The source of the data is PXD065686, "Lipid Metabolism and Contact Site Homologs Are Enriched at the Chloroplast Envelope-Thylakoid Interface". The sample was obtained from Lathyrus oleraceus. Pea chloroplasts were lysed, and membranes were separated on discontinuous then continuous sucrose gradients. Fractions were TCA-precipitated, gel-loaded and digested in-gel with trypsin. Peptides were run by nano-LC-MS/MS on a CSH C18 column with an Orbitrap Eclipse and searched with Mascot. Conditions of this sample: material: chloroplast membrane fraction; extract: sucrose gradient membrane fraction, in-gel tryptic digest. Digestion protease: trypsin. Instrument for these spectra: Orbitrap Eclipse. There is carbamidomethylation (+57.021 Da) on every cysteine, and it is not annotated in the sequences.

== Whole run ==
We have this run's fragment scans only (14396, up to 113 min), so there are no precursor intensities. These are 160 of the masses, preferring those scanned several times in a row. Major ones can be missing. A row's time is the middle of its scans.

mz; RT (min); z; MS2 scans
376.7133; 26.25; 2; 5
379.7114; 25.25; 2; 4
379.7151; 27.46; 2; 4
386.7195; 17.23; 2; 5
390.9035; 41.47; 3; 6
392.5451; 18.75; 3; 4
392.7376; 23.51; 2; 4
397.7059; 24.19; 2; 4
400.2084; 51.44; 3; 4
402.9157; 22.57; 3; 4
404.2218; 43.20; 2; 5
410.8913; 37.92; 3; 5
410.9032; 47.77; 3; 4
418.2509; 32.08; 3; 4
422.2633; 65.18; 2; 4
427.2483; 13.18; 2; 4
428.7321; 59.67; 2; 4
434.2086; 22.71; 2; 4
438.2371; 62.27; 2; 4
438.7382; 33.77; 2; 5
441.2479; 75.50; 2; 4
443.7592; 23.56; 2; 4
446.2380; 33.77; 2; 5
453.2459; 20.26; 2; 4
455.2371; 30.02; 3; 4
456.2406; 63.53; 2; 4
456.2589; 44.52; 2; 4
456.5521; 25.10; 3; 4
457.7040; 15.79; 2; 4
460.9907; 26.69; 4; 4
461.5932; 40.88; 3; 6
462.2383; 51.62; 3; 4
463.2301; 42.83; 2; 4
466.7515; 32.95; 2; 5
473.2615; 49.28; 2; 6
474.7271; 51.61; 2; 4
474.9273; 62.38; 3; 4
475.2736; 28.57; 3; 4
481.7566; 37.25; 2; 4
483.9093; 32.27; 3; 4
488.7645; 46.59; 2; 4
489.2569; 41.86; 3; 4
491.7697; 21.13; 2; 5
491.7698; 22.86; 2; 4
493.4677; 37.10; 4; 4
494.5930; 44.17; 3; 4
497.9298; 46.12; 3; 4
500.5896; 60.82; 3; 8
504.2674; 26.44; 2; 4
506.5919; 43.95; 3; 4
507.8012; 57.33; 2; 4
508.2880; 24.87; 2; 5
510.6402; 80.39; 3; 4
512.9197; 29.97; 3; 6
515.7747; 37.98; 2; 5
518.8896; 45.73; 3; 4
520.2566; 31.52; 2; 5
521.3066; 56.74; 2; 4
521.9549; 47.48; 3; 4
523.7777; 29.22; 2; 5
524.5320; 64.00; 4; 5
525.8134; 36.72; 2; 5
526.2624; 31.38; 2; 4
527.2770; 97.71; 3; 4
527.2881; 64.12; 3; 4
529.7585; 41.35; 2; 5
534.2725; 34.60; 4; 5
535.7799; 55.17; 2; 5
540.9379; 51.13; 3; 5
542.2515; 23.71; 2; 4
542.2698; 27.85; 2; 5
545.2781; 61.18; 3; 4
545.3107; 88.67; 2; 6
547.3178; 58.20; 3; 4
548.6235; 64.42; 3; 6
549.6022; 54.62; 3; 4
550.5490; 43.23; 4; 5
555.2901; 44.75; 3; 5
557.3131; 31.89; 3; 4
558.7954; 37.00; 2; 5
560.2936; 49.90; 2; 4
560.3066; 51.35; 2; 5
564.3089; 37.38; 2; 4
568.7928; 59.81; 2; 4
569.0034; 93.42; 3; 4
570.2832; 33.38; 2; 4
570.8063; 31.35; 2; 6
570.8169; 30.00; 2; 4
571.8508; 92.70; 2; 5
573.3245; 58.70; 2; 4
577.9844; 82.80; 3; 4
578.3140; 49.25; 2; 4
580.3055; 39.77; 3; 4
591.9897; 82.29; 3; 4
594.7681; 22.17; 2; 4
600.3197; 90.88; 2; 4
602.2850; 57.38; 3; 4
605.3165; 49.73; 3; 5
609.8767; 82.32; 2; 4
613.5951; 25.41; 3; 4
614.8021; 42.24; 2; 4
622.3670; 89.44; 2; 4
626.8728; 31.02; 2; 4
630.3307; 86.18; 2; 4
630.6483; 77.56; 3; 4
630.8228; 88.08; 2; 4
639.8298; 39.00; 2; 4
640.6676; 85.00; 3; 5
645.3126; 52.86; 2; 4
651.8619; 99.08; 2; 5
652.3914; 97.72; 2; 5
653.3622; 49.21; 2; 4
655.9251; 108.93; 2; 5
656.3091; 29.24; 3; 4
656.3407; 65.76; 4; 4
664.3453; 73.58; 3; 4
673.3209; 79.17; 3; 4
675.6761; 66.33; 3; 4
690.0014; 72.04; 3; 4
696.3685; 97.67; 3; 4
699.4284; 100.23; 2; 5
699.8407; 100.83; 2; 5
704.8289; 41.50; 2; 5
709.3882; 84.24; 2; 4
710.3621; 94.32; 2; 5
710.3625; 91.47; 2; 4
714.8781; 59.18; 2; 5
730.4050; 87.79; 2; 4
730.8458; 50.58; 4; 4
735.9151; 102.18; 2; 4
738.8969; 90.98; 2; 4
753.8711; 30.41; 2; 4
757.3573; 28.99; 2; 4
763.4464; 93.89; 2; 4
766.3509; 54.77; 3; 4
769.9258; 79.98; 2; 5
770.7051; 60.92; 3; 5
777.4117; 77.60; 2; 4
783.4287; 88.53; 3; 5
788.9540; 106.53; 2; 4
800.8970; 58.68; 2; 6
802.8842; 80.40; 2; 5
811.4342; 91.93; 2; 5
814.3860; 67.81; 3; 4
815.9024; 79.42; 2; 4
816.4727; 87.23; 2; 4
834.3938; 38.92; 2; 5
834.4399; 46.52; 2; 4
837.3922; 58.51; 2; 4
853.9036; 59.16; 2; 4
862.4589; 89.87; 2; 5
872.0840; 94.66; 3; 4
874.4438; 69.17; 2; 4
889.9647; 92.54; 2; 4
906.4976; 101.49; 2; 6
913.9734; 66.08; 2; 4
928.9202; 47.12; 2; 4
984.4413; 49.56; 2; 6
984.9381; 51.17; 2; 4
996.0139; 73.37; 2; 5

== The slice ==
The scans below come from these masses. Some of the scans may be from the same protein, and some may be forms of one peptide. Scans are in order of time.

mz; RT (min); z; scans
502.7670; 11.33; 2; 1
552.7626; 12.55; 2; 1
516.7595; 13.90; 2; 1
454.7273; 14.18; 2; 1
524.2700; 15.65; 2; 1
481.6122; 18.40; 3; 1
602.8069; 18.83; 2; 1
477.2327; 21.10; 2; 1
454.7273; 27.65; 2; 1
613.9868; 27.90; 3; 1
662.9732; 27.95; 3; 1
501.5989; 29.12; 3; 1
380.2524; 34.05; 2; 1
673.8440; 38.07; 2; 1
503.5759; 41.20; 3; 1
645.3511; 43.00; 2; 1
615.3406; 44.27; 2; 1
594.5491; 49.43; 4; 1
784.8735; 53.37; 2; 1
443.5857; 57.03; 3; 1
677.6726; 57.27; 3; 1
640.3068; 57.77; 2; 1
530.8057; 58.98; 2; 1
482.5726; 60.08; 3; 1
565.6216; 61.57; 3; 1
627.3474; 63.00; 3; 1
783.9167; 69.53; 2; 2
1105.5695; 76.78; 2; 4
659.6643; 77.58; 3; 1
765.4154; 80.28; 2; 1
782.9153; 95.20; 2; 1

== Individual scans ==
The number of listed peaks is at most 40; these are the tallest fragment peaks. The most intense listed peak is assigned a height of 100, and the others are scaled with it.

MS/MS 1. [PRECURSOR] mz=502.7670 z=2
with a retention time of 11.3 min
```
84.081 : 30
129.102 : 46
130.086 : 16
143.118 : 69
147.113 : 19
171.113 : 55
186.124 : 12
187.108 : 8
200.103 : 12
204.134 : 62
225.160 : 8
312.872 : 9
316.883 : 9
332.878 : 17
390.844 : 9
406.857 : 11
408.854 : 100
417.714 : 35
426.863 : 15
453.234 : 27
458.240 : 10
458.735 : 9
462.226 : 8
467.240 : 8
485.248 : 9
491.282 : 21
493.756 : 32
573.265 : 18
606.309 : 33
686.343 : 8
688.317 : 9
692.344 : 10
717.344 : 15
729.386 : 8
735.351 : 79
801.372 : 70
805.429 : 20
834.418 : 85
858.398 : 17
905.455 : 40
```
Leading candidate: VAVEDSKEK, probability 0.99
Source protein: Protein SLOW GREEN 1, chloroplastic (KIW84_072198, A0A9D4ZX40)
What each peak is:
147.113  y1
491.282  y4
606.309  y5
735.351  y6
834.418  y7
417.714  y7²⁺
905.455  y8
453.234  y8²⁺
171.113  b2
129.102  y1-H2O
130.086  y1-NH3
717.344  y6-H2O
143.118  a2
84.081  imm K-NH3

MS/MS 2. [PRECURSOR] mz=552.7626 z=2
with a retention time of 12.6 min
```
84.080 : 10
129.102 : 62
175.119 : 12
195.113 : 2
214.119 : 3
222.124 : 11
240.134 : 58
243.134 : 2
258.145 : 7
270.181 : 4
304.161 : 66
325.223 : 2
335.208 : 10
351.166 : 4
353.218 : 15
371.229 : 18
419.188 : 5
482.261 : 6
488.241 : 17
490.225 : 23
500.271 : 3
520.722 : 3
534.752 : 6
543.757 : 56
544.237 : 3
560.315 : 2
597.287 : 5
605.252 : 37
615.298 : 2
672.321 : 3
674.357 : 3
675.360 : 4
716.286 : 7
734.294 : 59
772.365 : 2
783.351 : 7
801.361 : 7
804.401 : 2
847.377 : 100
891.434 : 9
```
Leading candidate: EKLEDADER, probability 0.99
Source protein: RuBisCO large subunit-binding protein subunit alpha, chloroplastic (P08926)
What each peak is:
175.119  y1
304.161  y2
419.188  y3
490.225  y4
605.252  y5
734.294  y6
847.377  y7
488.241  y8²⁺
258.145  b2
371.229  b3
500.271  b4
615.298  b5
801.361  b7
716.286  y6-H2O
240.134  b2-H2O
353.218  b3-H2O
482.261  b4-H2O
597.287  b5-H2O
783.351  b7-H2O
543.757  p-H2O²⁺
243.134  internal LE
84.080  imm K-NH3

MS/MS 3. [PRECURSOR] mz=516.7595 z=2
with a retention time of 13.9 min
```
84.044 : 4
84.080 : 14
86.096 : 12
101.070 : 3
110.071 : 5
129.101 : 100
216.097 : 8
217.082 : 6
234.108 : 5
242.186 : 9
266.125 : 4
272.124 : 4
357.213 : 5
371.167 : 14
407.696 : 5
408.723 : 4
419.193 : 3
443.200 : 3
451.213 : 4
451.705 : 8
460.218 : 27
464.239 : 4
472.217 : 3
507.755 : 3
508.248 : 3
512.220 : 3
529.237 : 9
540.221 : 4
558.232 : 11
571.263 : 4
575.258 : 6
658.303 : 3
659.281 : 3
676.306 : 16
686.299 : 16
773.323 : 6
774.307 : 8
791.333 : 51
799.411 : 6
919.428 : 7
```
Leading candidate: IKDFGTHQS, probability 0.99
Source protein: Protein SLOW GREEN 1, chloroplastic (KIW84_072198, A0A9D4ZX40)
What each peak is:
234.108  y2
371.167  y3
472.217  y4
529.237  y5
676.306  y6
791.333  y7
919.428  y8
460.218  y8²⁺
242.186  b2
357.213  b3
799.411  b7
464.239  b8²⁺
216.097  y2-H2O
217.082  y2-NH3
659.281  y6-NH3
773.323  y7-H2O
774.307  y7-NH3
451.213  y8-H2O²⁺
451.705  y8-NH3²⁺
507.755  p-H2O²⁺
508.248  p-NH3²⁺
266.125  internal HQ
84.044  imm Q-NH3
84.080  imm K-NH3
86.096  imm L/I
101.070  imm Q
110.071  imm H

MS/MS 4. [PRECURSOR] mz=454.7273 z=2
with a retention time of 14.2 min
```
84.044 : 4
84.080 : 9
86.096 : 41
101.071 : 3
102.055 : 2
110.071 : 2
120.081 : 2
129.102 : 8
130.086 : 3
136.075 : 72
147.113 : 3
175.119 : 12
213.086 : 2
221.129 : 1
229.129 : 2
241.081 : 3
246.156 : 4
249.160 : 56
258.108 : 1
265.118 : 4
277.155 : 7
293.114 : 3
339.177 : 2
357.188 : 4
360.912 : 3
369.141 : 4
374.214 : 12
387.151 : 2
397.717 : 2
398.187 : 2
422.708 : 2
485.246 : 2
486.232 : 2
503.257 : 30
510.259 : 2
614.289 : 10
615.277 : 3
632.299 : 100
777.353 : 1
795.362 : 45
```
Leading candidate: LYEEQAR, probability 0.99
Source protein: Uncharacterized protein (KIW84_074098, A0A9D4VSV0)
What each peak is:
175.119  y1
246.156  y2
374.214  y3
503.257  y4
632.299  y5
795.362  y6
398.187  y6²⁺
277.155  b2
229.129  y2-NH3
357.188  y3-NH3
485.246  y4-H2O
486.232  y4-NH3
614.289  y5-H2O
615.277  y5-NH3
777.353  y6-H2O
249.160  a2
258.108  internal EQ
265.118  internal YE-CO
293.114  internal YE
369.141  internal EEQ-H2O
387.151  internal EEQ
84.044  imm E-H2O
86.096  imm L/I
101.071  imm Q
102.055  imm E
136.075  imm Y

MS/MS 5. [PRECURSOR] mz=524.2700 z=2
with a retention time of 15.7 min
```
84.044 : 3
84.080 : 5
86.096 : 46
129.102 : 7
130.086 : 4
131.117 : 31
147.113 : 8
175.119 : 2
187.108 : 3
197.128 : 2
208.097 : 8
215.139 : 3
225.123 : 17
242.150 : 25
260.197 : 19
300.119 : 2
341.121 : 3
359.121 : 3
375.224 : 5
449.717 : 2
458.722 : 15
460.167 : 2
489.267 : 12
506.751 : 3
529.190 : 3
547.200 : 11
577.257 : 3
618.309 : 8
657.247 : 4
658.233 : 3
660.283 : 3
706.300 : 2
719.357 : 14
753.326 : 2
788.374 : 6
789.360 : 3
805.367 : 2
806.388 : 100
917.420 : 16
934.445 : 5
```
Leading candidate: LQSTENDLK, probability 0.99
Source protein: Uncharacterized protein (KIW84_074098, A0A9D4VSV0)
What each peak is:
147.113  y1
260.197  y2
375.224  y3
489.267  y4
618.309  y5
719.357  y6
806.388  y7
934.445  y8
242.150  b2
129.102  y1-H2O
130.086  y1-NH3
788.374  y7-H2O
789.360  y7-NH3
917.420  y8-NH3
458.722  y8-H2O²⁺
225.123  b2-NH3
359.121  internal END
460.167  internal TEND
84.044  imm E-H2O
84.080  imm K-NH3
86.096  imm L/I

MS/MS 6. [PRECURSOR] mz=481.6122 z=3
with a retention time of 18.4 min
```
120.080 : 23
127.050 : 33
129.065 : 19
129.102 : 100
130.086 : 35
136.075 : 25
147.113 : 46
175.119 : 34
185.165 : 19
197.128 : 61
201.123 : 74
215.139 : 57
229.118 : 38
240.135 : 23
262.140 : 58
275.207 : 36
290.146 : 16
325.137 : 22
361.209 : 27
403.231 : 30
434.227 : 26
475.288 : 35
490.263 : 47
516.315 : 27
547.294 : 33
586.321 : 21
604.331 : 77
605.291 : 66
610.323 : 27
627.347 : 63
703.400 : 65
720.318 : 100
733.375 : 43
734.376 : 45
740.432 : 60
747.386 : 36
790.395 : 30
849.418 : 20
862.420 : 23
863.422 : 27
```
Leading candidate: KLQEQIVEAEKK, probability 0.99
Source protein: Uncharacterized protein (KIW84_074098, A0A9D4VSV0)
What each peak is:
147.113  y1
275.207  y2
475.288  y4
604.331  y5
703.400  y6
627.347  b5
740.432  b6
129.102  y1-H2O
130.086  y1-NH3
586.321  y5-H2O
610.323  b5-NH3

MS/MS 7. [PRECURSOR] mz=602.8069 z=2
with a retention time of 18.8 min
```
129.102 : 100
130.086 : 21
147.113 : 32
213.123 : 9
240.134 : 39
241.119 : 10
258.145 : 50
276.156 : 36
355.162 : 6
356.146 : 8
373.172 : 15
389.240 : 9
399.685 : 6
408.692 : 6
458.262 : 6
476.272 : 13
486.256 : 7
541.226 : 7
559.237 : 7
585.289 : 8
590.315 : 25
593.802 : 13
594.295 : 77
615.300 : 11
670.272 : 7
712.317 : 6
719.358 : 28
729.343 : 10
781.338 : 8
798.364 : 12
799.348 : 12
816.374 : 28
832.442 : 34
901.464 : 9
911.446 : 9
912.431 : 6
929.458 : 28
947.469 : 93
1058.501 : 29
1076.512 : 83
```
Leading candidate: KEDLENSIEK, probability 0.99
Source protein: Protein TIC 22-like, chloroplastic (KIW84_071927, A0A9D4VM10)
What each peak is:
147.113  y1
276.156  y2
389.240  y3
476.272  y4
590.315  y5
719.358  y6
832.442  y7
947.469  y8
1076.512  y9
258.145  b2
373.172  b3
486.256  b4
615.300  b5
729.343  b6
816.374  b7
408.692  b7²⁺
929.458  b8
1058.501  b9
129.102  y1-H2O
130.086  y1-NH3
458.262  y4-H2O
240.134  b2-H2O
241.119  b2-NH3
355.162  b3-H2O
356.146  b3-NH3
712.317  b6-NH3
798.364  b7-H2O
799.348  b7-NH3
399.685  b7-H2O²⁺
911.446  b8-H2O
912.431  b8-NH3
901.464  a8
593.802  p-H2O²⁺
594.295  p-NH3²⁺

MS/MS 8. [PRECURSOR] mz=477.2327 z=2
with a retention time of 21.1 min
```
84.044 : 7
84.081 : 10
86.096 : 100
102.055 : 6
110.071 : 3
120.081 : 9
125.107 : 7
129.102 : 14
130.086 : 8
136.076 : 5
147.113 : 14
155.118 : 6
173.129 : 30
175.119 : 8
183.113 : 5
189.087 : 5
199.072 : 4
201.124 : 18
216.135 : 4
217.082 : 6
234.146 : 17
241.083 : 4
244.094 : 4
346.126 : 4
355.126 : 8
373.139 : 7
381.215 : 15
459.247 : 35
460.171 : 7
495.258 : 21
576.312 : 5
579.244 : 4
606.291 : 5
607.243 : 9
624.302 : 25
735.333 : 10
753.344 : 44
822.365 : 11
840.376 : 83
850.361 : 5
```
Leading candidate: LSEENFSK, probability 0.99
Source protein: Uncharacterized protein (KIW84_074098, A0A9D4VSV0)
What each peak is:
147.113  y1
234.146  y2
381.215  y3
495.258  y4
624.302  y5
753.344  y6
840.376  y7
201.124  b2
129.102  y1-H2O
130.086  y1-NH3
216.135  y2-H2O
606.291  y5-H2O
735.333  y6-H2O
822.365  y7-H2O
183.113  b2-H2O
173.129  a2
189.087  internal SE-CO
199.072  internal SE-H2O
217.082  internal SE
244.094  internal EN
346.126  internal SEE
355.126  internal EEN-H2O
373.139  internal EEN
460.171  internal SEEN
84.044  imm E-H2O
84.081  imm K-NH3
86.096  imm L/I
102.055  imm E
120.081  imm F

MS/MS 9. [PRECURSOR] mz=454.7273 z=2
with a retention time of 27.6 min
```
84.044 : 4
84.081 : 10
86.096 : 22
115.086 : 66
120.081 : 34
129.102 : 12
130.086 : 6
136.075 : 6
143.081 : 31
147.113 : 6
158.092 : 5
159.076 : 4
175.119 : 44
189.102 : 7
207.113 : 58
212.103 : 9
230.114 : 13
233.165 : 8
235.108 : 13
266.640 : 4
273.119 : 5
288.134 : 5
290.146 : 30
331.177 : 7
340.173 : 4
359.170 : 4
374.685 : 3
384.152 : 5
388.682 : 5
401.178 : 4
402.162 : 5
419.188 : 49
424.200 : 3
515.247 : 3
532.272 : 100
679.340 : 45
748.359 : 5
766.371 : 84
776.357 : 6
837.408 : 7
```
Leading candidate: AASFIEDR, probability 0.99
Source protein: K(+) efflux antiporter 3 (KIW84_072687, A0A9D4VLY1)
What each peak is:
175.119  y1
290.146  y2
419.188  y3
532.272  y4
266.640  y4²⁺
679.340  y5
340.173  y5²⁺
766.371  y6
837.408  y7
143.081  b2
230.114  b3
158.092  y1-NH3
273.119  y2-NH3
401.178  y3-H2O
402.162  y3-NH3
515.247  y4-NH3
748.359  y6-H2O
374.685  y6-H2O²⁺
212.103  b3-H2O
359.170  b4-H2O
115.086  a2
159.076  internal AS
207.113  internal SF-CO
235.108  internal SF
84.044  imm E-H2O
86.096  imm L/I
120.081  imm F

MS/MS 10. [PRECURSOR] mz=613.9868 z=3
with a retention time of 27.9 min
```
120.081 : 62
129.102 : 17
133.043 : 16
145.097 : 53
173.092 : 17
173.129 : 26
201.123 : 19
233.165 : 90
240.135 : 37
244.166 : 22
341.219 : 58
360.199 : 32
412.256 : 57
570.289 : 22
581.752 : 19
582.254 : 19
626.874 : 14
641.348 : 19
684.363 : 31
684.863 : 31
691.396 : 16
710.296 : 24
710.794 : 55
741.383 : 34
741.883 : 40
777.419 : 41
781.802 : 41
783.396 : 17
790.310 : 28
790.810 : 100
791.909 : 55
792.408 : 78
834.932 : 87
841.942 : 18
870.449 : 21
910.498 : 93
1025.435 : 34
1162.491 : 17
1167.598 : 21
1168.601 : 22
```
Leading candidate: GTVTNSIEQPSKADAPPK, probability 0.90
Source protein: Transmembrane protein (KIW84_042992, A0A9D4XG29)
What each peak is:
244.166  y2
341.219  y3
412.256  y4
910.498  y9
1167.598  y11
684.363  y13²⁺
741.383  y14²⁺
791.909  y15²⁺
129.102  y1-H2O
783.396  y15-NH3²⁺
240.135  b3-H2O
570.289  internal PSKADA
684.863  y13²⁺ isotope
741.883  y14²⁺ isotope
792.408  y15²⁺ isotope
1168.601  y11 isotope

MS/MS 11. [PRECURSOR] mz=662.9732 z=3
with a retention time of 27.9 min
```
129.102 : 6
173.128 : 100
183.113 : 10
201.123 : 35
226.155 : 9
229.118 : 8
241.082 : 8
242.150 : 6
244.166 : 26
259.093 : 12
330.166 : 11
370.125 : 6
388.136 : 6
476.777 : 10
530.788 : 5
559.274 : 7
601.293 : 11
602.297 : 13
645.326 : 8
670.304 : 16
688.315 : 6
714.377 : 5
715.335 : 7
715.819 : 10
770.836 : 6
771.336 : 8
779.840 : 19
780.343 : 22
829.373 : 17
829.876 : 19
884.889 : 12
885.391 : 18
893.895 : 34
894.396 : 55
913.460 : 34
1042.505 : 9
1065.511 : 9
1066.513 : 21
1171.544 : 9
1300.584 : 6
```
Leading candidate: TVEVEEEEEPKEGEEPK, probability 0.99
Source protein: Histidine kinase/HSP90-like ATPase domain-containing protein (KIW84_022757, A0A9D4YFN9)
What each peak is:
244.166  y2
559.274  y5
688.315  y6
913.460  y8
1042.505  y9
1171.544  y10
1300.584  y11
779.840  y13²⁺
829.373  y14²⁺
893.895  y15²⁺
201.123  b2
330.166  b3
129.102  y1-H2O
226.155  y2-H2O
670.304  y6-H2O
770.836  y13-H2O²⁺
884.889  y15-H2O²⁺
183.113  b2-H2O
173.128  a2
229.118  internal VE
241.082  internal EE-H2O
259.093  internal EE
370.125  internal EEE-H2O
388.136  internal EEE
771.336  y13-H2O²⁺ isotope
780.343  y13²⁺ isotope
829.876  y14²⁺ isotope
885.391  y15-H2O²⁺ isotope
894.396  y15²⁺ isotope

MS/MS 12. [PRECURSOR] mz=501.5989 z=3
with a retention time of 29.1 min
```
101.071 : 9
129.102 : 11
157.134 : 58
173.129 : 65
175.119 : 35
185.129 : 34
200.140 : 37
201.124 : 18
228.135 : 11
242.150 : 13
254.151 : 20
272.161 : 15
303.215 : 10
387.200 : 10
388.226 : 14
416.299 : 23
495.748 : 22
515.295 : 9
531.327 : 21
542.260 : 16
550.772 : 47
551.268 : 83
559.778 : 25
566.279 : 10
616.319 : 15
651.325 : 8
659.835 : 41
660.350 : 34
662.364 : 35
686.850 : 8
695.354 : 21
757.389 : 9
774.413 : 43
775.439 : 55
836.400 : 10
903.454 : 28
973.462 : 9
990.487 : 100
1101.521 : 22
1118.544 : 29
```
Leading candidate: LASLQSENEDLKR, probability 0.99
Source protein: Uncharacterized protein (KIW84_074098, A0A9D4VSV0)
What each peak is:
175.119  y1
303.215  y2
416.299  y3
531.327  y4
774.413  y6
903.454  y7
990.487  y8
495.748  y8²⁺
1118.544  y9
559.778  y9²⁺
616.319  y10²⁺
659.835  y11²⁺
695.354  y12²⁺
185.129  b2
272.161  b3
200.140  y3-NH3²⁺
757.389  y6-NH3
973.462  y8-NH3
1101.521  y9-NH3
550.772  y9-H2O²⁺
551.268  y9-NH3²⁺
651.325  y11-NH3²⁺
254.151  b3-H2O
157.134  a2
173.129  internal SL-CO
201.124  internal SL
242.150  internal LQ
101.071  imm Q

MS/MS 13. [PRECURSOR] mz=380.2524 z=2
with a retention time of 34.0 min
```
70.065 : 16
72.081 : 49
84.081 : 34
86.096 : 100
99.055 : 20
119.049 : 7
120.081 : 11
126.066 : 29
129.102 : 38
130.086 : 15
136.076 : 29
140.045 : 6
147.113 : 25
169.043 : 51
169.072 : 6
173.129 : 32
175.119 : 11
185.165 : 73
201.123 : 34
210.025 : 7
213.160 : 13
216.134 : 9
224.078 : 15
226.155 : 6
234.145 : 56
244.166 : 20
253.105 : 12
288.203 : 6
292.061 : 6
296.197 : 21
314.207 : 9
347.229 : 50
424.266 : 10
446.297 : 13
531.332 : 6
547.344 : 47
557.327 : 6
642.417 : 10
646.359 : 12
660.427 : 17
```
Leading candidate: VLTVLSK, probability 0.95
Source protein: Serine aminopeptidase S33 domain-containing protein (KIW84_022485, A0A9D4YAK5)
What each peak is:
147.113  y1
234.145  y2
347.229  y3
446.297  y4
547.344  y5
660.427  y6
213.160  b2
314.207  b3
129.102  y1-H2O
130.086  y1-NH3
216.134  y2-H2O
642.417  y6-H2O
296.197  b3-H2O
185.165  a2
173.129  internal TV-CO
201.123  internal TV
72.081  imm V
84.081  imm K-NH3
86.096  imm L/I

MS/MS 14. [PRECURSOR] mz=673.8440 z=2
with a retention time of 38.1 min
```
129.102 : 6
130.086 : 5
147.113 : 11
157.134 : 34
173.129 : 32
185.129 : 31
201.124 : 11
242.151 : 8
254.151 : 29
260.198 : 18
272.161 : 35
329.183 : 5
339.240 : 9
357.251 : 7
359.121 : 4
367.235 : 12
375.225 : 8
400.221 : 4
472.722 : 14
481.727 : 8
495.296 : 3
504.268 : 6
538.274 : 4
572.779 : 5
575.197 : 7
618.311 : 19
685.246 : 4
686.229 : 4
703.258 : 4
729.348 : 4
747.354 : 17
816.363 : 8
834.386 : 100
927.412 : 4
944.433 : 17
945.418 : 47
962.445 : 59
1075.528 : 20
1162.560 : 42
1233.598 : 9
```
Against scan 12, this peptide measures about 156.10 Da lighter. The peaks in common include scan 12's b2 and b3. Moved by the same mass: scan 12's y2 to 147.113 (y1 here), y3 to 260.198 (y2 here), y4 to 375.225 (y3 here), y6 to 618.311 (y5 here), y7 to 747.354 (y6 here).
Leading candidate: LASLQSENEDLK, probability 0.99
Source protein: Uncharacterized protein (KIW84_074098, A0A9D4VSV0)
What each peak is:
147.113  y1
260.198  y2
375.225  y3
504.268  y4
618.311  y5
747.354  y6
834.386  y7
962.445  y8
481.727  y8²⁺
1075.528  y9
538.274  y9²⁺
1162.560  y10
1233.598  y11
185.129  b2
272.161  b3
129.102  y1-H2O
130.086  y1-NH3
729.348  y6-H2O
944.433  y8-H2O
945.418  y8-NH3
472.722  y8-H2O²⁺
572.779  y10-H2O²⁺
254.151  b3-H2O
367.235  b4-H2O
495.296  b5-H2O
157.134  a2
173.129  internal SL-CO
201.124  internal SL
242.151  internal LQ
329.183  internal SLQ
359.121  internal NED
400.221  internal ASLQ

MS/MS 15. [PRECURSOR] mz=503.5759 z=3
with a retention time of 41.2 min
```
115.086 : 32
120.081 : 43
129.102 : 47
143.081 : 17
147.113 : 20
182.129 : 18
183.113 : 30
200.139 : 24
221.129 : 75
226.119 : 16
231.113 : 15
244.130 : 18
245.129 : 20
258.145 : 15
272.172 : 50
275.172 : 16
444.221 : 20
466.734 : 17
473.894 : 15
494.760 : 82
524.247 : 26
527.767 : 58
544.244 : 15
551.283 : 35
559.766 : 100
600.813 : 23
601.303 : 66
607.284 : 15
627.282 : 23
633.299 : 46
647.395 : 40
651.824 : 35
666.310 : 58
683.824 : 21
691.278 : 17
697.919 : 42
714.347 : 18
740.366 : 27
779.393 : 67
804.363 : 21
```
Leading candidate: AATFADKLM[Oxidation]YSM[Oxidation]K, probability 0.99
Source protein: Uncharacterized protein (KIW84_050580, A0A9D4WIW2)
What each peak is:
147.113  y1
544.244  y4
691.278  y5
804.363  y6
466.734  y7²⁺
524.247  y8²⁺
559.766  y9²⁺
633.299  y10²⁺
683.824  y11²⁺
143.081  b2
244.130  b3
129.102  y1-H2O
627.282  y5-CH4SO
740.366  y6-CH4SO
527.767  y9-CH4SO²⁺
601.303  y10-CH4SO²⁺
651.824  y11-CH4SO²⁺
226.119  b3-H2O
444.221  b5-H2O
115.086  a2
120.081  imm F

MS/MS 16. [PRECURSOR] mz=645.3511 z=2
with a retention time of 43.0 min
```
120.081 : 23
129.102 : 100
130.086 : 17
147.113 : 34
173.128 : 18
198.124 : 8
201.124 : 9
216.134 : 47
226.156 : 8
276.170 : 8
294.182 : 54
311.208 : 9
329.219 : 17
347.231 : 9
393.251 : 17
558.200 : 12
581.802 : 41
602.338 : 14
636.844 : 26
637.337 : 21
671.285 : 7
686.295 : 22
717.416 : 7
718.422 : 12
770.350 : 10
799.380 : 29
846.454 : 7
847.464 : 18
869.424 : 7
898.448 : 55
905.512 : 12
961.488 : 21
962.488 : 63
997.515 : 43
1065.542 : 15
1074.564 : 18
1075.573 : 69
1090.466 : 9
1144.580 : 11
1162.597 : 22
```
Leading candidate: SKIDELQESLK, probability 0.99
Source protein: Uncharacterized protein (KIW84_074098, A0A9D4VSV0)
What each peak is:
147.113  y1
347.231  y3
717.416  y6
846.454  y7
961.488  y8
1074.564  y9
216.134  b2
329.219  b3
129.102  y1-H2O
130.086  y1-NH3
198.124  b2-H2O
311.208  b3-H2O
636.844  p-NH3²⁺

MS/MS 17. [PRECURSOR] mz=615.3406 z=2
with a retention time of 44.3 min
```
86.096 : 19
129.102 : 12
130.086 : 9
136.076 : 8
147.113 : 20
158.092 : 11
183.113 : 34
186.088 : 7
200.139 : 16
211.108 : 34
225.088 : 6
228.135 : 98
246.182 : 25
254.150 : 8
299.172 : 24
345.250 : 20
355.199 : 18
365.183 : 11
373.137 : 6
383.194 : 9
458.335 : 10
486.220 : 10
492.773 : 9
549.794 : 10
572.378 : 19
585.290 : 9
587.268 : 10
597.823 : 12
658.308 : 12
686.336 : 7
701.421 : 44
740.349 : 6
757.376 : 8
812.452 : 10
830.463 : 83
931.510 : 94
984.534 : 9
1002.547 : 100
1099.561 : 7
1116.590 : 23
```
Leading candidate: LNATEENLVVK, probability 0.99
Source protein: Uncharacterized protein (KIW84_074098, A0A9D4VSV0)
What each peak is:
147.113  y1
246.182  y2
345.250  y3
458.335  y4
572.378  y5
701.421  y6
830.463  y7
931.510  y8
1002.547  y9
1116.590  y10
228.135  b2
299.172  b3
658.308  b6
129.102  y1-H2O
130.086  y1-NH3
812.452  y7-H2O
984.534  y9-H2O
492.773  y9-H2O²⁺
1099.561  y10-NH3
549.794  y10-H2O²⁺
211.108  b2-NH3
383.194  b4-NH3
200.139  a2
158.092  internal NA-CO
186.088  internal NA
373.137  internal EEN
486.220  internal EENL
86.096  imm L/I

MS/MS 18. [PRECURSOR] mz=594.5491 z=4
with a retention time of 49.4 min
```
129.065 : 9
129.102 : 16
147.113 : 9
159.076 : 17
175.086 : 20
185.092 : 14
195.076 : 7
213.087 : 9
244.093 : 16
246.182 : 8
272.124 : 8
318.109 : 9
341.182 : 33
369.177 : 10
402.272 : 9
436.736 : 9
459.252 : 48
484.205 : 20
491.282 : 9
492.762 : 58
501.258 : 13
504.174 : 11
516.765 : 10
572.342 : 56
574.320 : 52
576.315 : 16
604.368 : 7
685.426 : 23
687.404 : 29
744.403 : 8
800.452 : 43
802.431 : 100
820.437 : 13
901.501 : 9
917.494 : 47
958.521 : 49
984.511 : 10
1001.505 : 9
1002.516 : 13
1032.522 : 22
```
Leading candidate: AGDPVLHEPAQEVDPSEIKSEK, probability 0.90
Source protein: Peptide deformylase (KIW84_077053, A0A9D4VZQ5)
What each peak is:
147.113  y1
491.282  y4
604.368  y5
820.437  y7
917.494  y8
459.252  y8²⁺
1032.522  y9
516.765  y9²⁺
129.065  b2
244.093  b3
129.102  y1-H2O
802.431  y7-H2O
369.177  internal GDPV
576.315  internal PVLHE
Apparently also in the isolation window: ETGVDLGDGVVK (2+), giving y2 246.182, y4 402.272, y6 574.320, y7 687.404, y9 901.501, y10 958.521

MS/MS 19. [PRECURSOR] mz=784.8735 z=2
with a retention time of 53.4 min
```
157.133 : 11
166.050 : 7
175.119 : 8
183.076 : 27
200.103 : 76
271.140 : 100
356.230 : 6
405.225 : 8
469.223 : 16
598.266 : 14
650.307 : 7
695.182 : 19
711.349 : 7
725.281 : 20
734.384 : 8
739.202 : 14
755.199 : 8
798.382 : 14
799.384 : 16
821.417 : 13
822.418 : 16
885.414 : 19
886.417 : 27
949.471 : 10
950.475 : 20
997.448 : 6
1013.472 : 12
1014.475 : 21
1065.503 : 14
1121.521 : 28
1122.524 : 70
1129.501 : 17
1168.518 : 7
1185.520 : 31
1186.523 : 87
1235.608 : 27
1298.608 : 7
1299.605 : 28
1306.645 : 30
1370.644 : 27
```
Leading candidate: AQALGDQSSLEFM[Oxidation]R, probability 0.99
Source protein: Histidine kinase/HSP90-like ATPase domain-containing protein (KIW84_022757, A0A9D4YFN9)
What each peak is:
175.119  y1
469.223  y3
598.266  y4
711.349  y5
798.382  y6
885.414  y7
1013.472  y8
1185.520  y10
1298.608  y11
200.103  b2
271.140  b3
405.225  y3-CH4SO
734.384  y6-CH4SO
821.417  y7-CH4SO
949.471  y8-CH4SO
1121.521  y10-CH4SO
183.076  b2-NH3

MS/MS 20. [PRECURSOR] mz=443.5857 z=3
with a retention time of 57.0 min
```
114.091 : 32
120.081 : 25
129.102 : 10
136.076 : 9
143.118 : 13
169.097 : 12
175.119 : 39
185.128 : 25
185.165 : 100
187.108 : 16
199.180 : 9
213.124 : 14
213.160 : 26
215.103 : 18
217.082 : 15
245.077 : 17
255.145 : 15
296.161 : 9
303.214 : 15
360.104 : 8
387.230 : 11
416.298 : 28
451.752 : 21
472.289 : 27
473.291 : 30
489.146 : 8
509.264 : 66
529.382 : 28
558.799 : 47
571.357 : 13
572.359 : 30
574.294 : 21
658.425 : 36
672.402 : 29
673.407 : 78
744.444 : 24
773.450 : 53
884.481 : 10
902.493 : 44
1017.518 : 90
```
Leading candidate: VLVDEDEILKR, probability 0.99
Source protein: Embryo defective 1703 (KIW84_045466, A0A9D4XNW4)
What each peak is:
175.119  y1
303.214  y2
416.298  y3
529.382  y4
658.425  y5
773.450  y6
387.230  y6²⁺
902.493  y7
451.752  y7²⁺
1017.518  y8
509.264  y8²⁺
558.799  y9²⁺
213.160  b2
884.481  y7-H2O
185.165  a2
187.108  internal VD-CO
215.103  internal VD
217.082  internal DE-CO
245.077  internal DE
360.104  internal DED
489.146  internal DEDE

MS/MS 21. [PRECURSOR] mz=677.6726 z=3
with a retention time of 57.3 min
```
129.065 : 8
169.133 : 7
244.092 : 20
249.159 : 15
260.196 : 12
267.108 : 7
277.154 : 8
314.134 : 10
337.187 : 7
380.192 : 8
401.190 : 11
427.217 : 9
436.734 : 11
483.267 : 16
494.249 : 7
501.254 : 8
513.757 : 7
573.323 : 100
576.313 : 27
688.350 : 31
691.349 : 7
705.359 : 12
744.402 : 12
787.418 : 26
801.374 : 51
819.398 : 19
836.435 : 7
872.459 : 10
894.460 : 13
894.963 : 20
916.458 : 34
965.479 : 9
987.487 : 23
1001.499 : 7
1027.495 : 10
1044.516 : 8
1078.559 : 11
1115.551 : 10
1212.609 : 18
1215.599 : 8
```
Against scan 18, this peptide measures about 344.17 Da lighter. Recurring here: scan 18's b2 and b3. Shifted by that mass: scan 18's y5 to 260.196 (y2 here), y8 to 573.323 (y5 here), y9 to 688.350 (y6 here).
Leading candidate: AGDPVLHEPAQEVDPSEIK, probability 0.99
Source protein: Peptide deformylase (KIW84_077053, A0A9D4VZQ5)
What each peak is:
260.196  y2
573.323  y5
688.350  y6
787.418  y7
1044.516  y9
1212.609  y11
894.460  y16²⁺
129.065  b2
244.092  b3
819.398  b8
916.458  b9
987.487  b10
494.249  b10²⁺
1115.551  b11
1027.495  y9-NH3
513.757  y9-H2O²⁺
267.108  internal HE
314.134  internal PSE
380.192  internal LHE
427.217  internal PSEI
576.313  internal PVLHE
894.963  y16²⁺ isotope

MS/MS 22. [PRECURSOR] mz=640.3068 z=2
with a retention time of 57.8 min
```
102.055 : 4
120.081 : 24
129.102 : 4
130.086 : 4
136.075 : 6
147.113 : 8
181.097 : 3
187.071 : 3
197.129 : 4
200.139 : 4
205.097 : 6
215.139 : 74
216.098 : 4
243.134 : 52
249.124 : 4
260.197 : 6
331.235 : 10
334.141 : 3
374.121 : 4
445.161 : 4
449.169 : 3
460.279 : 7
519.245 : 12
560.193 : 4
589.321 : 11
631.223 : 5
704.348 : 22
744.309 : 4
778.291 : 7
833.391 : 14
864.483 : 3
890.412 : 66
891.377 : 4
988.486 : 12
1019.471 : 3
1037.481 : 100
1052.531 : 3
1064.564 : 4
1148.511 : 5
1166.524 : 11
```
Leading candidate: LEFGEDEEALK, probability 0.99
Source protein: Protein SLOW GREEN 1, chloroplastic (KIW84_072198, A0A9D4ZX40)
What each peak is:
147.113  y1
260.197  y2
331.235  y3
460.279  y4
589.321  y5
704.348  y6
833.391  y7
890.412  y8
1037.481  y9
519.245  y9²⁺
1166.524  y10
243.134  b2
129.102  y1-H2O
130.086  y1-NH3
1019.471  y9-H2O
1148.511  y10-H2O
215.139  a2
187.071  internal GE
205.097  internal FG
334.141  internal EFG
374.121  internal EDE
445.161  internal DEEA
449.169  internal FGED
102.055  imm E
120.081  imm F

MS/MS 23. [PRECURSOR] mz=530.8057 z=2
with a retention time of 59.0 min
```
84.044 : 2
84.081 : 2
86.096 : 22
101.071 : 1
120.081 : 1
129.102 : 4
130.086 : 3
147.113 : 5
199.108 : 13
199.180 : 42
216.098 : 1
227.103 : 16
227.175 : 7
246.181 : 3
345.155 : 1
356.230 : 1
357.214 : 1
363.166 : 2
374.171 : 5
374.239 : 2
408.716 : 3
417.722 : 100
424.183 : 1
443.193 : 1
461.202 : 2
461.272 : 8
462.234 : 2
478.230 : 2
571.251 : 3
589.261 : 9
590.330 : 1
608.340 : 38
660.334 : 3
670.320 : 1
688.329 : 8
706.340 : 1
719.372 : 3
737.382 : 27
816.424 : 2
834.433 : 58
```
Leading candidate: LIPEFSQVK, probability 0.99
Source protein: Protein TIC 22-like, chloroplastic (KIW84_071927, A0A9D4VM10)
What each peak is:
147.113  y1
246.181  y2
374.239  y3
461.272  y4
608.340  y5
737.382  y6
834.433  y7
417.722  y7²⁺
227.175  b2
129.102  y1-H2O
130.086  y1-NH3
356.230  y3-H2O
357.214  y3-NH3
590.330  y5-H2O
719.372  y6-H2O
816.424  y7-H2O
408.716  y7-H2O²⁺
199.180  a2
199.108  internal PE-CO
216.098  internal SQ
227.103  internal PE
345.155  internal FSQ-H2O
363.166  internal FSQ
374.171  internal PEF
461.202  internal PEFS
462.234  internal FSQV
589.261  internal PEFSQ
688.329  internal PEFSQV
84.044  imm E-H2O
84.081  imm K-NH3
86.096  imm L/I
101.071  imm Q
120.081  imm F

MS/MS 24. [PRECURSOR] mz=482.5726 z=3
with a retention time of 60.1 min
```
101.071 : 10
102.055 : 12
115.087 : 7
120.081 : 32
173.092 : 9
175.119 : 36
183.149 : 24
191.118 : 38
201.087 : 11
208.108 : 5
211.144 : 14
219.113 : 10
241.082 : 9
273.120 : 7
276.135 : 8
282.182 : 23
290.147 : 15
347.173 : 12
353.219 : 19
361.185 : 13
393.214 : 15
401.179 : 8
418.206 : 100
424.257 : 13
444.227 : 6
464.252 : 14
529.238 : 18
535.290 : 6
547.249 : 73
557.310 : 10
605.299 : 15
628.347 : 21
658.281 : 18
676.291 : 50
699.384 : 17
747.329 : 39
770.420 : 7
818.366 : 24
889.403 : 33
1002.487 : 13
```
Leading candidate: AFQPLAAAEEGADR, probability 0.99
Source protein: ATP-dependent Clp protease proteolytic subunit (KIW84_064407, A0A9D5AB12)
What each peak is:
175.119  y1
290.147  y2
361.185  y3
418.206  y4
547.249  y5
676.291  y6
747.329  y7
818.366  y8
889.403  y9
1002.487  y10
219.113  b2
347.173  b3
444.227  b4
557.310  b5
628.347  b6
699.384  b7
770.420  b8
273.120  y2-NH3
401.179  y4-NH3
529.238  y5-H2O
658.281  y6-H2O
605.299  y12-H2O²⁺
191.118  a2
173.092  internal AE-CO
183.149  internal PL-CO
201.087  internal AE
211.144  internal PL
276.135  internal FQ
282.182  internal PLA
353.219  internal PLAA
424.257  internal PLAAA
101.071  imm Q
102.055  imm E
120.081  imm F

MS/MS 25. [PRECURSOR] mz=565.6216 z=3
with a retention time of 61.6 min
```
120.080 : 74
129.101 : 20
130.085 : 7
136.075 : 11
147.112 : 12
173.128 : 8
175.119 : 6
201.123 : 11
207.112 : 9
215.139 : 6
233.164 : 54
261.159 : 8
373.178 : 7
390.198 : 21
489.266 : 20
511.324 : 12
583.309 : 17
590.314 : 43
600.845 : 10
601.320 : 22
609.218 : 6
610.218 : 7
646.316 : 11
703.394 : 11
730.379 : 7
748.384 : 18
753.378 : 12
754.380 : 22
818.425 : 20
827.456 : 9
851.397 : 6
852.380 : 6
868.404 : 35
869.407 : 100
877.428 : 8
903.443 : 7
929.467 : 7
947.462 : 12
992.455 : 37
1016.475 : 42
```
Leading candidate: KLEETFEDLTVNEK, probability 0.99
Source protein: Uncharacterized protein (KIW84_074098, A0A9D4VSV0)
What each peak is:
147.112  y1
390.198  y3
489.266  y4
590.314  y5
703.394  y6
818.425  y7
947.462  y8
601.320  b5
748.384  b6
877.428  b7
992.455  b8
129.101  y1-H2O
130.085  y1-NH3
929.467  y8-H2O
583.309  b5-H2O
730.379  b6-H2O
173.128  internal TV-CO
201.123  internal TV
215.139  internal LT
120.080  imm F

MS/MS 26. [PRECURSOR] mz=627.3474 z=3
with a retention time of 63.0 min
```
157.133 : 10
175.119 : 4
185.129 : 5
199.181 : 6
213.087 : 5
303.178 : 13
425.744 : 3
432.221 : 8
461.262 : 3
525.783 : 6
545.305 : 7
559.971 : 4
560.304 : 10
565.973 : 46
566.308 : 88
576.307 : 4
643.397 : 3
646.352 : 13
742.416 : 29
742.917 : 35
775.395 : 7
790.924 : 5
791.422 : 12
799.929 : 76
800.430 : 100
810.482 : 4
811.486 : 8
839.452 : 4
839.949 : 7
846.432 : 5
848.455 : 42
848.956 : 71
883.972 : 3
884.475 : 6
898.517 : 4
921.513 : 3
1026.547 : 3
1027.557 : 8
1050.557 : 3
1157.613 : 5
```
Leading candidate: IAPN[Deamidated]GIRPLTAETIEQR, probability 0.95
Source protein: Protein TIC 22-like, chloroplastic (KIW84_071927, A0A9D4VM10)
What each peak is:
175.119  y1
303.178  y2
432.221  y3
545.305  y4
646.352  y5
775.395  y6
846.432  y7
1157.613  y10
742.416  y13²⁺
799.929  y14²⁺
848.455  y15²⁺
565.973  y15³⁺
883.972  y16²⁺
185.129  b2
790.924  y14-H2O²⁺
791.422  y14-NH3²⁺
839.452  y15-H2O²⁺
839.949  y15-NH3²⁺
157.133  a2
566.308  y15³⁺ isotope
742.917  y13²⁺ isotope
800.430  y14²⁺ isotope
848.956  y15²⁺ isotope
884.475  y16²⁺ isotope

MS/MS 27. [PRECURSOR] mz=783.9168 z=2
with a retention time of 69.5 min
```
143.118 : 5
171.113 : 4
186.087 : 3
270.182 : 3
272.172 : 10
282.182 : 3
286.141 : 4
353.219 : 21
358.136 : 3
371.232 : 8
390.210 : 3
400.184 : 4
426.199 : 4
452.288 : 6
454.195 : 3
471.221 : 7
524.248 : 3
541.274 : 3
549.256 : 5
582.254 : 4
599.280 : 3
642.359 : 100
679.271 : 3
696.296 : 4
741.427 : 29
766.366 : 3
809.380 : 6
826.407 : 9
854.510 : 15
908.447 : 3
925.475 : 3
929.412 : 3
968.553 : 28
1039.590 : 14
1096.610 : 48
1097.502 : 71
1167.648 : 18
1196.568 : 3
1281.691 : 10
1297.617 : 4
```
Leading candidate: DGINAGANLVPSSVPR, probability 0.99
Source protein: Transmembrane protein (KIW84_034511, A0A9D5B194)
What each peak is:
272.172  y2
642.359  y6
741.427  y7
854.510  y8
968.553  y9
1039.590  y10
1096.610  y11
1167.648  y12
1281.691  y13
286.141  b3
400.184  b4
471.221  b5
599.280  b7
826.407  b9
925.475  b10
454.195  b5-NH3
582.254  b7-NH3
696.296  b8-NH3
809.380  b9-NH3
908.447  b10-NH3
143.118  internal GI-CO
171.113  internal GI
186.087  internal NA

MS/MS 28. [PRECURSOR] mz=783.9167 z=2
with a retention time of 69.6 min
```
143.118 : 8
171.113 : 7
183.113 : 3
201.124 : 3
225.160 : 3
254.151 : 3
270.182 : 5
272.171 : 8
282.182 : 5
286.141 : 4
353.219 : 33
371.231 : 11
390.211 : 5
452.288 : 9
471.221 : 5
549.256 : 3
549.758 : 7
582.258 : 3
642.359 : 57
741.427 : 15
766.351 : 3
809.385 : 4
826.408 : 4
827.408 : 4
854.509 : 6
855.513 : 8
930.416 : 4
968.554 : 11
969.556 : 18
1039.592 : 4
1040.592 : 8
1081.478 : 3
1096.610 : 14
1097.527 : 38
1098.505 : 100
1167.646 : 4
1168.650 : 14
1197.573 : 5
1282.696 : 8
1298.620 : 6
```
Same precursor as scan 27 and at about the same time. The peaks in common include scan 27's y2, y6, y7, y8, y9, y10, y11 and y12.
Leading candidate: DGINAGANLVPSSVPR, probability 0.99
Source protein: Transmembrane protein (KIW84_034511, A0A9D5B194)
What each peak is:
272.171  y2
642.359  y6
741.427  y7
854.509  y8
968.554  y9
1039.592  y10
1096.610  y11
1167.646  y12
286.141  b3
471.221  b5
826.408  b9
582.258  b7-NH3
809.385  b9-NH3

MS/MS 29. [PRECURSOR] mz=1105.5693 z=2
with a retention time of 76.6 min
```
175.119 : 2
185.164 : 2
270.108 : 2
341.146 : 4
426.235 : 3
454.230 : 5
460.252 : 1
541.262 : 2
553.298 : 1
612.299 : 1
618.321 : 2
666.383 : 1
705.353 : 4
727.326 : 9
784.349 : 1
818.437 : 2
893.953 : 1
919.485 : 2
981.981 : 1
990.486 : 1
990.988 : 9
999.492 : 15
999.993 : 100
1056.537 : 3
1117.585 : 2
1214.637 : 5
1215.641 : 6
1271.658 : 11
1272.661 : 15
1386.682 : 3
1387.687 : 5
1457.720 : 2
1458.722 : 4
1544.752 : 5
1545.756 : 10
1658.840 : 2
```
Leading candidate: no peptide assigned

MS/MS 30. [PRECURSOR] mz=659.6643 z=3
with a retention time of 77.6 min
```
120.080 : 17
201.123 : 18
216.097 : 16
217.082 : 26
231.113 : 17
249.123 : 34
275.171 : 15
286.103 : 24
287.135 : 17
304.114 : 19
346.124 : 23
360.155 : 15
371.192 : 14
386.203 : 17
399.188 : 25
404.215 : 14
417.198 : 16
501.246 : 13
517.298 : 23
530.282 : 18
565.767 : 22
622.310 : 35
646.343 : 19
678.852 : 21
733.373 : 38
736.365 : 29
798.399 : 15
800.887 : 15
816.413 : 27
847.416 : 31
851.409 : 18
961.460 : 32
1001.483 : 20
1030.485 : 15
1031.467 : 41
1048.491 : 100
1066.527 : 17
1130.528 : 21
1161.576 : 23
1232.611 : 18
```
Leading candidate: TDSLLSQALSNNSELEQK, probability 0.99
Source protein: Uncharacterized protein (KIW84_074098, A0A9D4VSV0)
What each peak is:
275.171  y2
404.215  y3
517.298  y4
646.343  y5
733.373  y6
847.416  y7
961.460  y8
1048.491  y9
1161.576  y10
1232.611  y11
217.082  b2
304.114  b3
417.198  b4
530.282  b5
816.413  b8
386.203  y3-H2O
1030.485  y9-H2O
1031.467  y9-NH3
286.103  b3-H2O
399.188  b4-H2O
798.399  b8-H2O
201.123  internal SL
216.097  internal SQ
287.135  internal SQA
371.192  internal LEQ

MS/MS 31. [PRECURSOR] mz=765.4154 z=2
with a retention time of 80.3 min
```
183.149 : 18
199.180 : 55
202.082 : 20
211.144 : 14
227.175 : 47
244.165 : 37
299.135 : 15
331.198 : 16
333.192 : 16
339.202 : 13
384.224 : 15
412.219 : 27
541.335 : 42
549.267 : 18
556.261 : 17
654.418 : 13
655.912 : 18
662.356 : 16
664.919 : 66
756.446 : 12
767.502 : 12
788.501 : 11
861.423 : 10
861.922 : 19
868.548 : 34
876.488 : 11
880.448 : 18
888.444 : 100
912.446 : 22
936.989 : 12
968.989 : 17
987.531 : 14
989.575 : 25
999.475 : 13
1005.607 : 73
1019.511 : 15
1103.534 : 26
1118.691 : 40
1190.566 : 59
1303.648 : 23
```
Leading candidate: LLISSQPEITDWK, probability 0.99
Source protein: Protein SLOW GREEN 1, chloroplastic (KIW84_072198, A0A9D4ZX40)
What each peak is:
333.192  y2
549.267  y4
662.356  y5
888.444  y7
1103.534  y9
1190.566  y10
1303.648  y11
227.175  b2
999.475  y8-NH3
199.180  a2
556.261  internal PEITD
Apparently also in the isolation window: SNPIIHTLLPLSPK (2+), giving b2 202.082, y2 244.165, b3 299.135, y3 331.198, b4 412.219, y5 541.335, y6 654.418, y7 767.502, y8 868.548, b8 876.488, b9 989.575, y9 1005.607, y10 1118.691

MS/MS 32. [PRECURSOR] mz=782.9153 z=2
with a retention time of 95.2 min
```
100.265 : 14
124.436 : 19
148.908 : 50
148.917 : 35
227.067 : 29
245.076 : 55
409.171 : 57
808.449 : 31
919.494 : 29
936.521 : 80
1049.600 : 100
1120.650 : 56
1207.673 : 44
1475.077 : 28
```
Leading candidate: EDLSALQNLFVSTK, probability 0.90
Source protein: Uncharacterized protein (KIW84_074098, A0A9D4VSV0)
What each peak is:
808.449  y7
936.521  y8
1049.600  y9
1120.650  y10
1207.673  y11
245.076  b2
919.494  y8-NH3
227.067  b2-H2O

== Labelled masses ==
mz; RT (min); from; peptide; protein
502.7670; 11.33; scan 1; VAVEDSKEK; Protein SLOW GREEN 1, chloroplastic (A0A9D4ZX40)
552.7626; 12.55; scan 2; EKLEDADER; RuBisCO large subunit-binding protein subunit alpha, chloroplastic (P08926)
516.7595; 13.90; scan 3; IKDFGTHQS; Protein SLOW GREEN 1, chloroplastic (A0A9D4ZX40)
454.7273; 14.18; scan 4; LYEEQAR; Uncharacterized protein (A0A9D4VSV0)
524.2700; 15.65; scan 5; LQSTENDLK; Uncharacterized protein (A0A9D4VSV0)
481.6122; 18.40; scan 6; KLQEQIVEAEKK; Uncharacterized protein (A0A9D4VSV0)
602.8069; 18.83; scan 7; KEDLENSIEK; Protein TIC 22-like, chloroplastic (A0A9D4VM10)
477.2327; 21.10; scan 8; LSEENFSK; Uncharacterized protein (A0A9D4VSV0)
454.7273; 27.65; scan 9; AASFIEDR; K(+) efflux antiporter 3 (A0A9D4VLY1)
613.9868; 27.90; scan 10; GTVTNSIEQPSKADAPPK; Transmembrane protein (A0A9D4XG29)
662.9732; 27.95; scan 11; TVEVEEEEEPKEGEEPK; Histidine kinase/HSP90-like ATPase domain-containing protein (A0A9D4YFN9)
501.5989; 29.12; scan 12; LASLQSENEDLKR; Uncharacterized protein (A0A9D4VSV0)
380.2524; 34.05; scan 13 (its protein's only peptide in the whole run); VLTVLSK; Serine aminopeptidase S33 domain-containing protein (A0A9D4YAK5) (rests on one peptide)
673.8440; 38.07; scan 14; LASLQSENEDLK; Uncharacterized protein (A0A9D4VSV0)
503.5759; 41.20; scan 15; AATFADKLM[Oxidation]YSM[Oxidation]K; Uncharacterized protein (A0A9D4WIW2)
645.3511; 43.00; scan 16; SKIDELQESLK; Uncharacterized protein (A0A9D4VSV0)
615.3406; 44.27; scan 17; LNATEENLVVK; Uncharacterized protein (A0A9D4VSV0)
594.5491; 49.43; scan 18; AGDPVLHEPAQEVDPSEIKSEK; Peptide deformylase (A0A9D4VZQ5)
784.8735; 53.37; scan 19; AQALGDQSSLEFM[Oxidation]R; Histidine kinase/HSP90-like ATPase domain-containing protein (A0A9D4YFN9)
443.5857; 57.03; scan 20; VLVDEDEILKR; Embryo defective 1703 (A0A9D4XNW4)
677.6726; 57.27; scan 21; AGDPVLHEPAQEVDPSEIK; Peptide deformylase (A0A9D4VZQ5)
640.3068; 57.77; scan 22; LEFGEDEEALK; Protein SLOW GREEN 1, chloroplastic (A0A9D4ZX40)
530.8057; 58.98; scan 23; LIPEFSQVK; Protein TIC 22-like, chloroplastic (A0A9D4VM10)
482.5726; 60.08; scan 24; AFQPLAAAEEGADR; ATP-dependent Clp protease proteolytic subunit (A0A9D5AB12)
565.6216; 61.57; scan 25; KLEETFEDLTVNEK; Uncharacterized protein (A0A9D4VSV0)
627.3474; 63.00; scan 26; IAPN[Deamidated]GIRPLTAETIEQR; Protein TIC 22-like, chloroplastic (A0A9D4VM10)
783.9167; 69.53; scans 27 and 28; DGINAGANLVPSSVPR; Transmembrane protein (A0A9D5B194)
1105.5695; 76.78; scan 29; not assigned; -
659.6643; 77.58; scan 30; TDSLLSQALSNNSELEQK; Uncharacterized protein (A0A9D4VSV0)
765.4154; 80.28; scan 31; LLISSQPEITDWK; Protein SLOW GREEN 1, chloroplastic (A0A9D4ZX40)
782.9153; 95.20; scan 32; EDLSALQNLFVSTK; Uncharacterized protein (A0A9D4VSV0)

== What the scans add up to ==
- Scans 1, 3, 22 and 31: 4 peptides of Protein SLOW GREEN 1, chloroplastic (KIW84_072198, A0A9D4ZX40). These scans cover residues 156-166, 170-182, 242-250 and 334-342 of its 342 residues.
- Scans 4, 5, 6, 8, 12, 14, 16, 17, 25, 30 and 32: 11 peptides of Uncharacterized protein (KIW84_074098, A0A9D4VSV0). These scans cover residues 141-152, 329-342, 396-409, 424-449, 744-752, 765-775, 853-865, 893-903 and 981-987 of its 1360 residues.
- Scans 7, 23 and 26: 3 peptides of Protein TIC 22-like, chloroplastic (KIW84_071927, A0A9D4VM10). These scans cover residues 61-77, 155-163 and 206-215 of its 273 residues.
- Scans 11 and 19: 2 peptides of Histidine kinase/HSP90-like ATPase domain-containing protein (KIW84_022757, A0A9D4YFN9). These scans cover residues 302-318 and 668-681 of its 795 residues.
- Scans 18 and 21: 2 peptides of Peptide deformylase (KIW84_077053, A0A9D4VZQ5). These scans cover residues 78-99 of its 261 residues.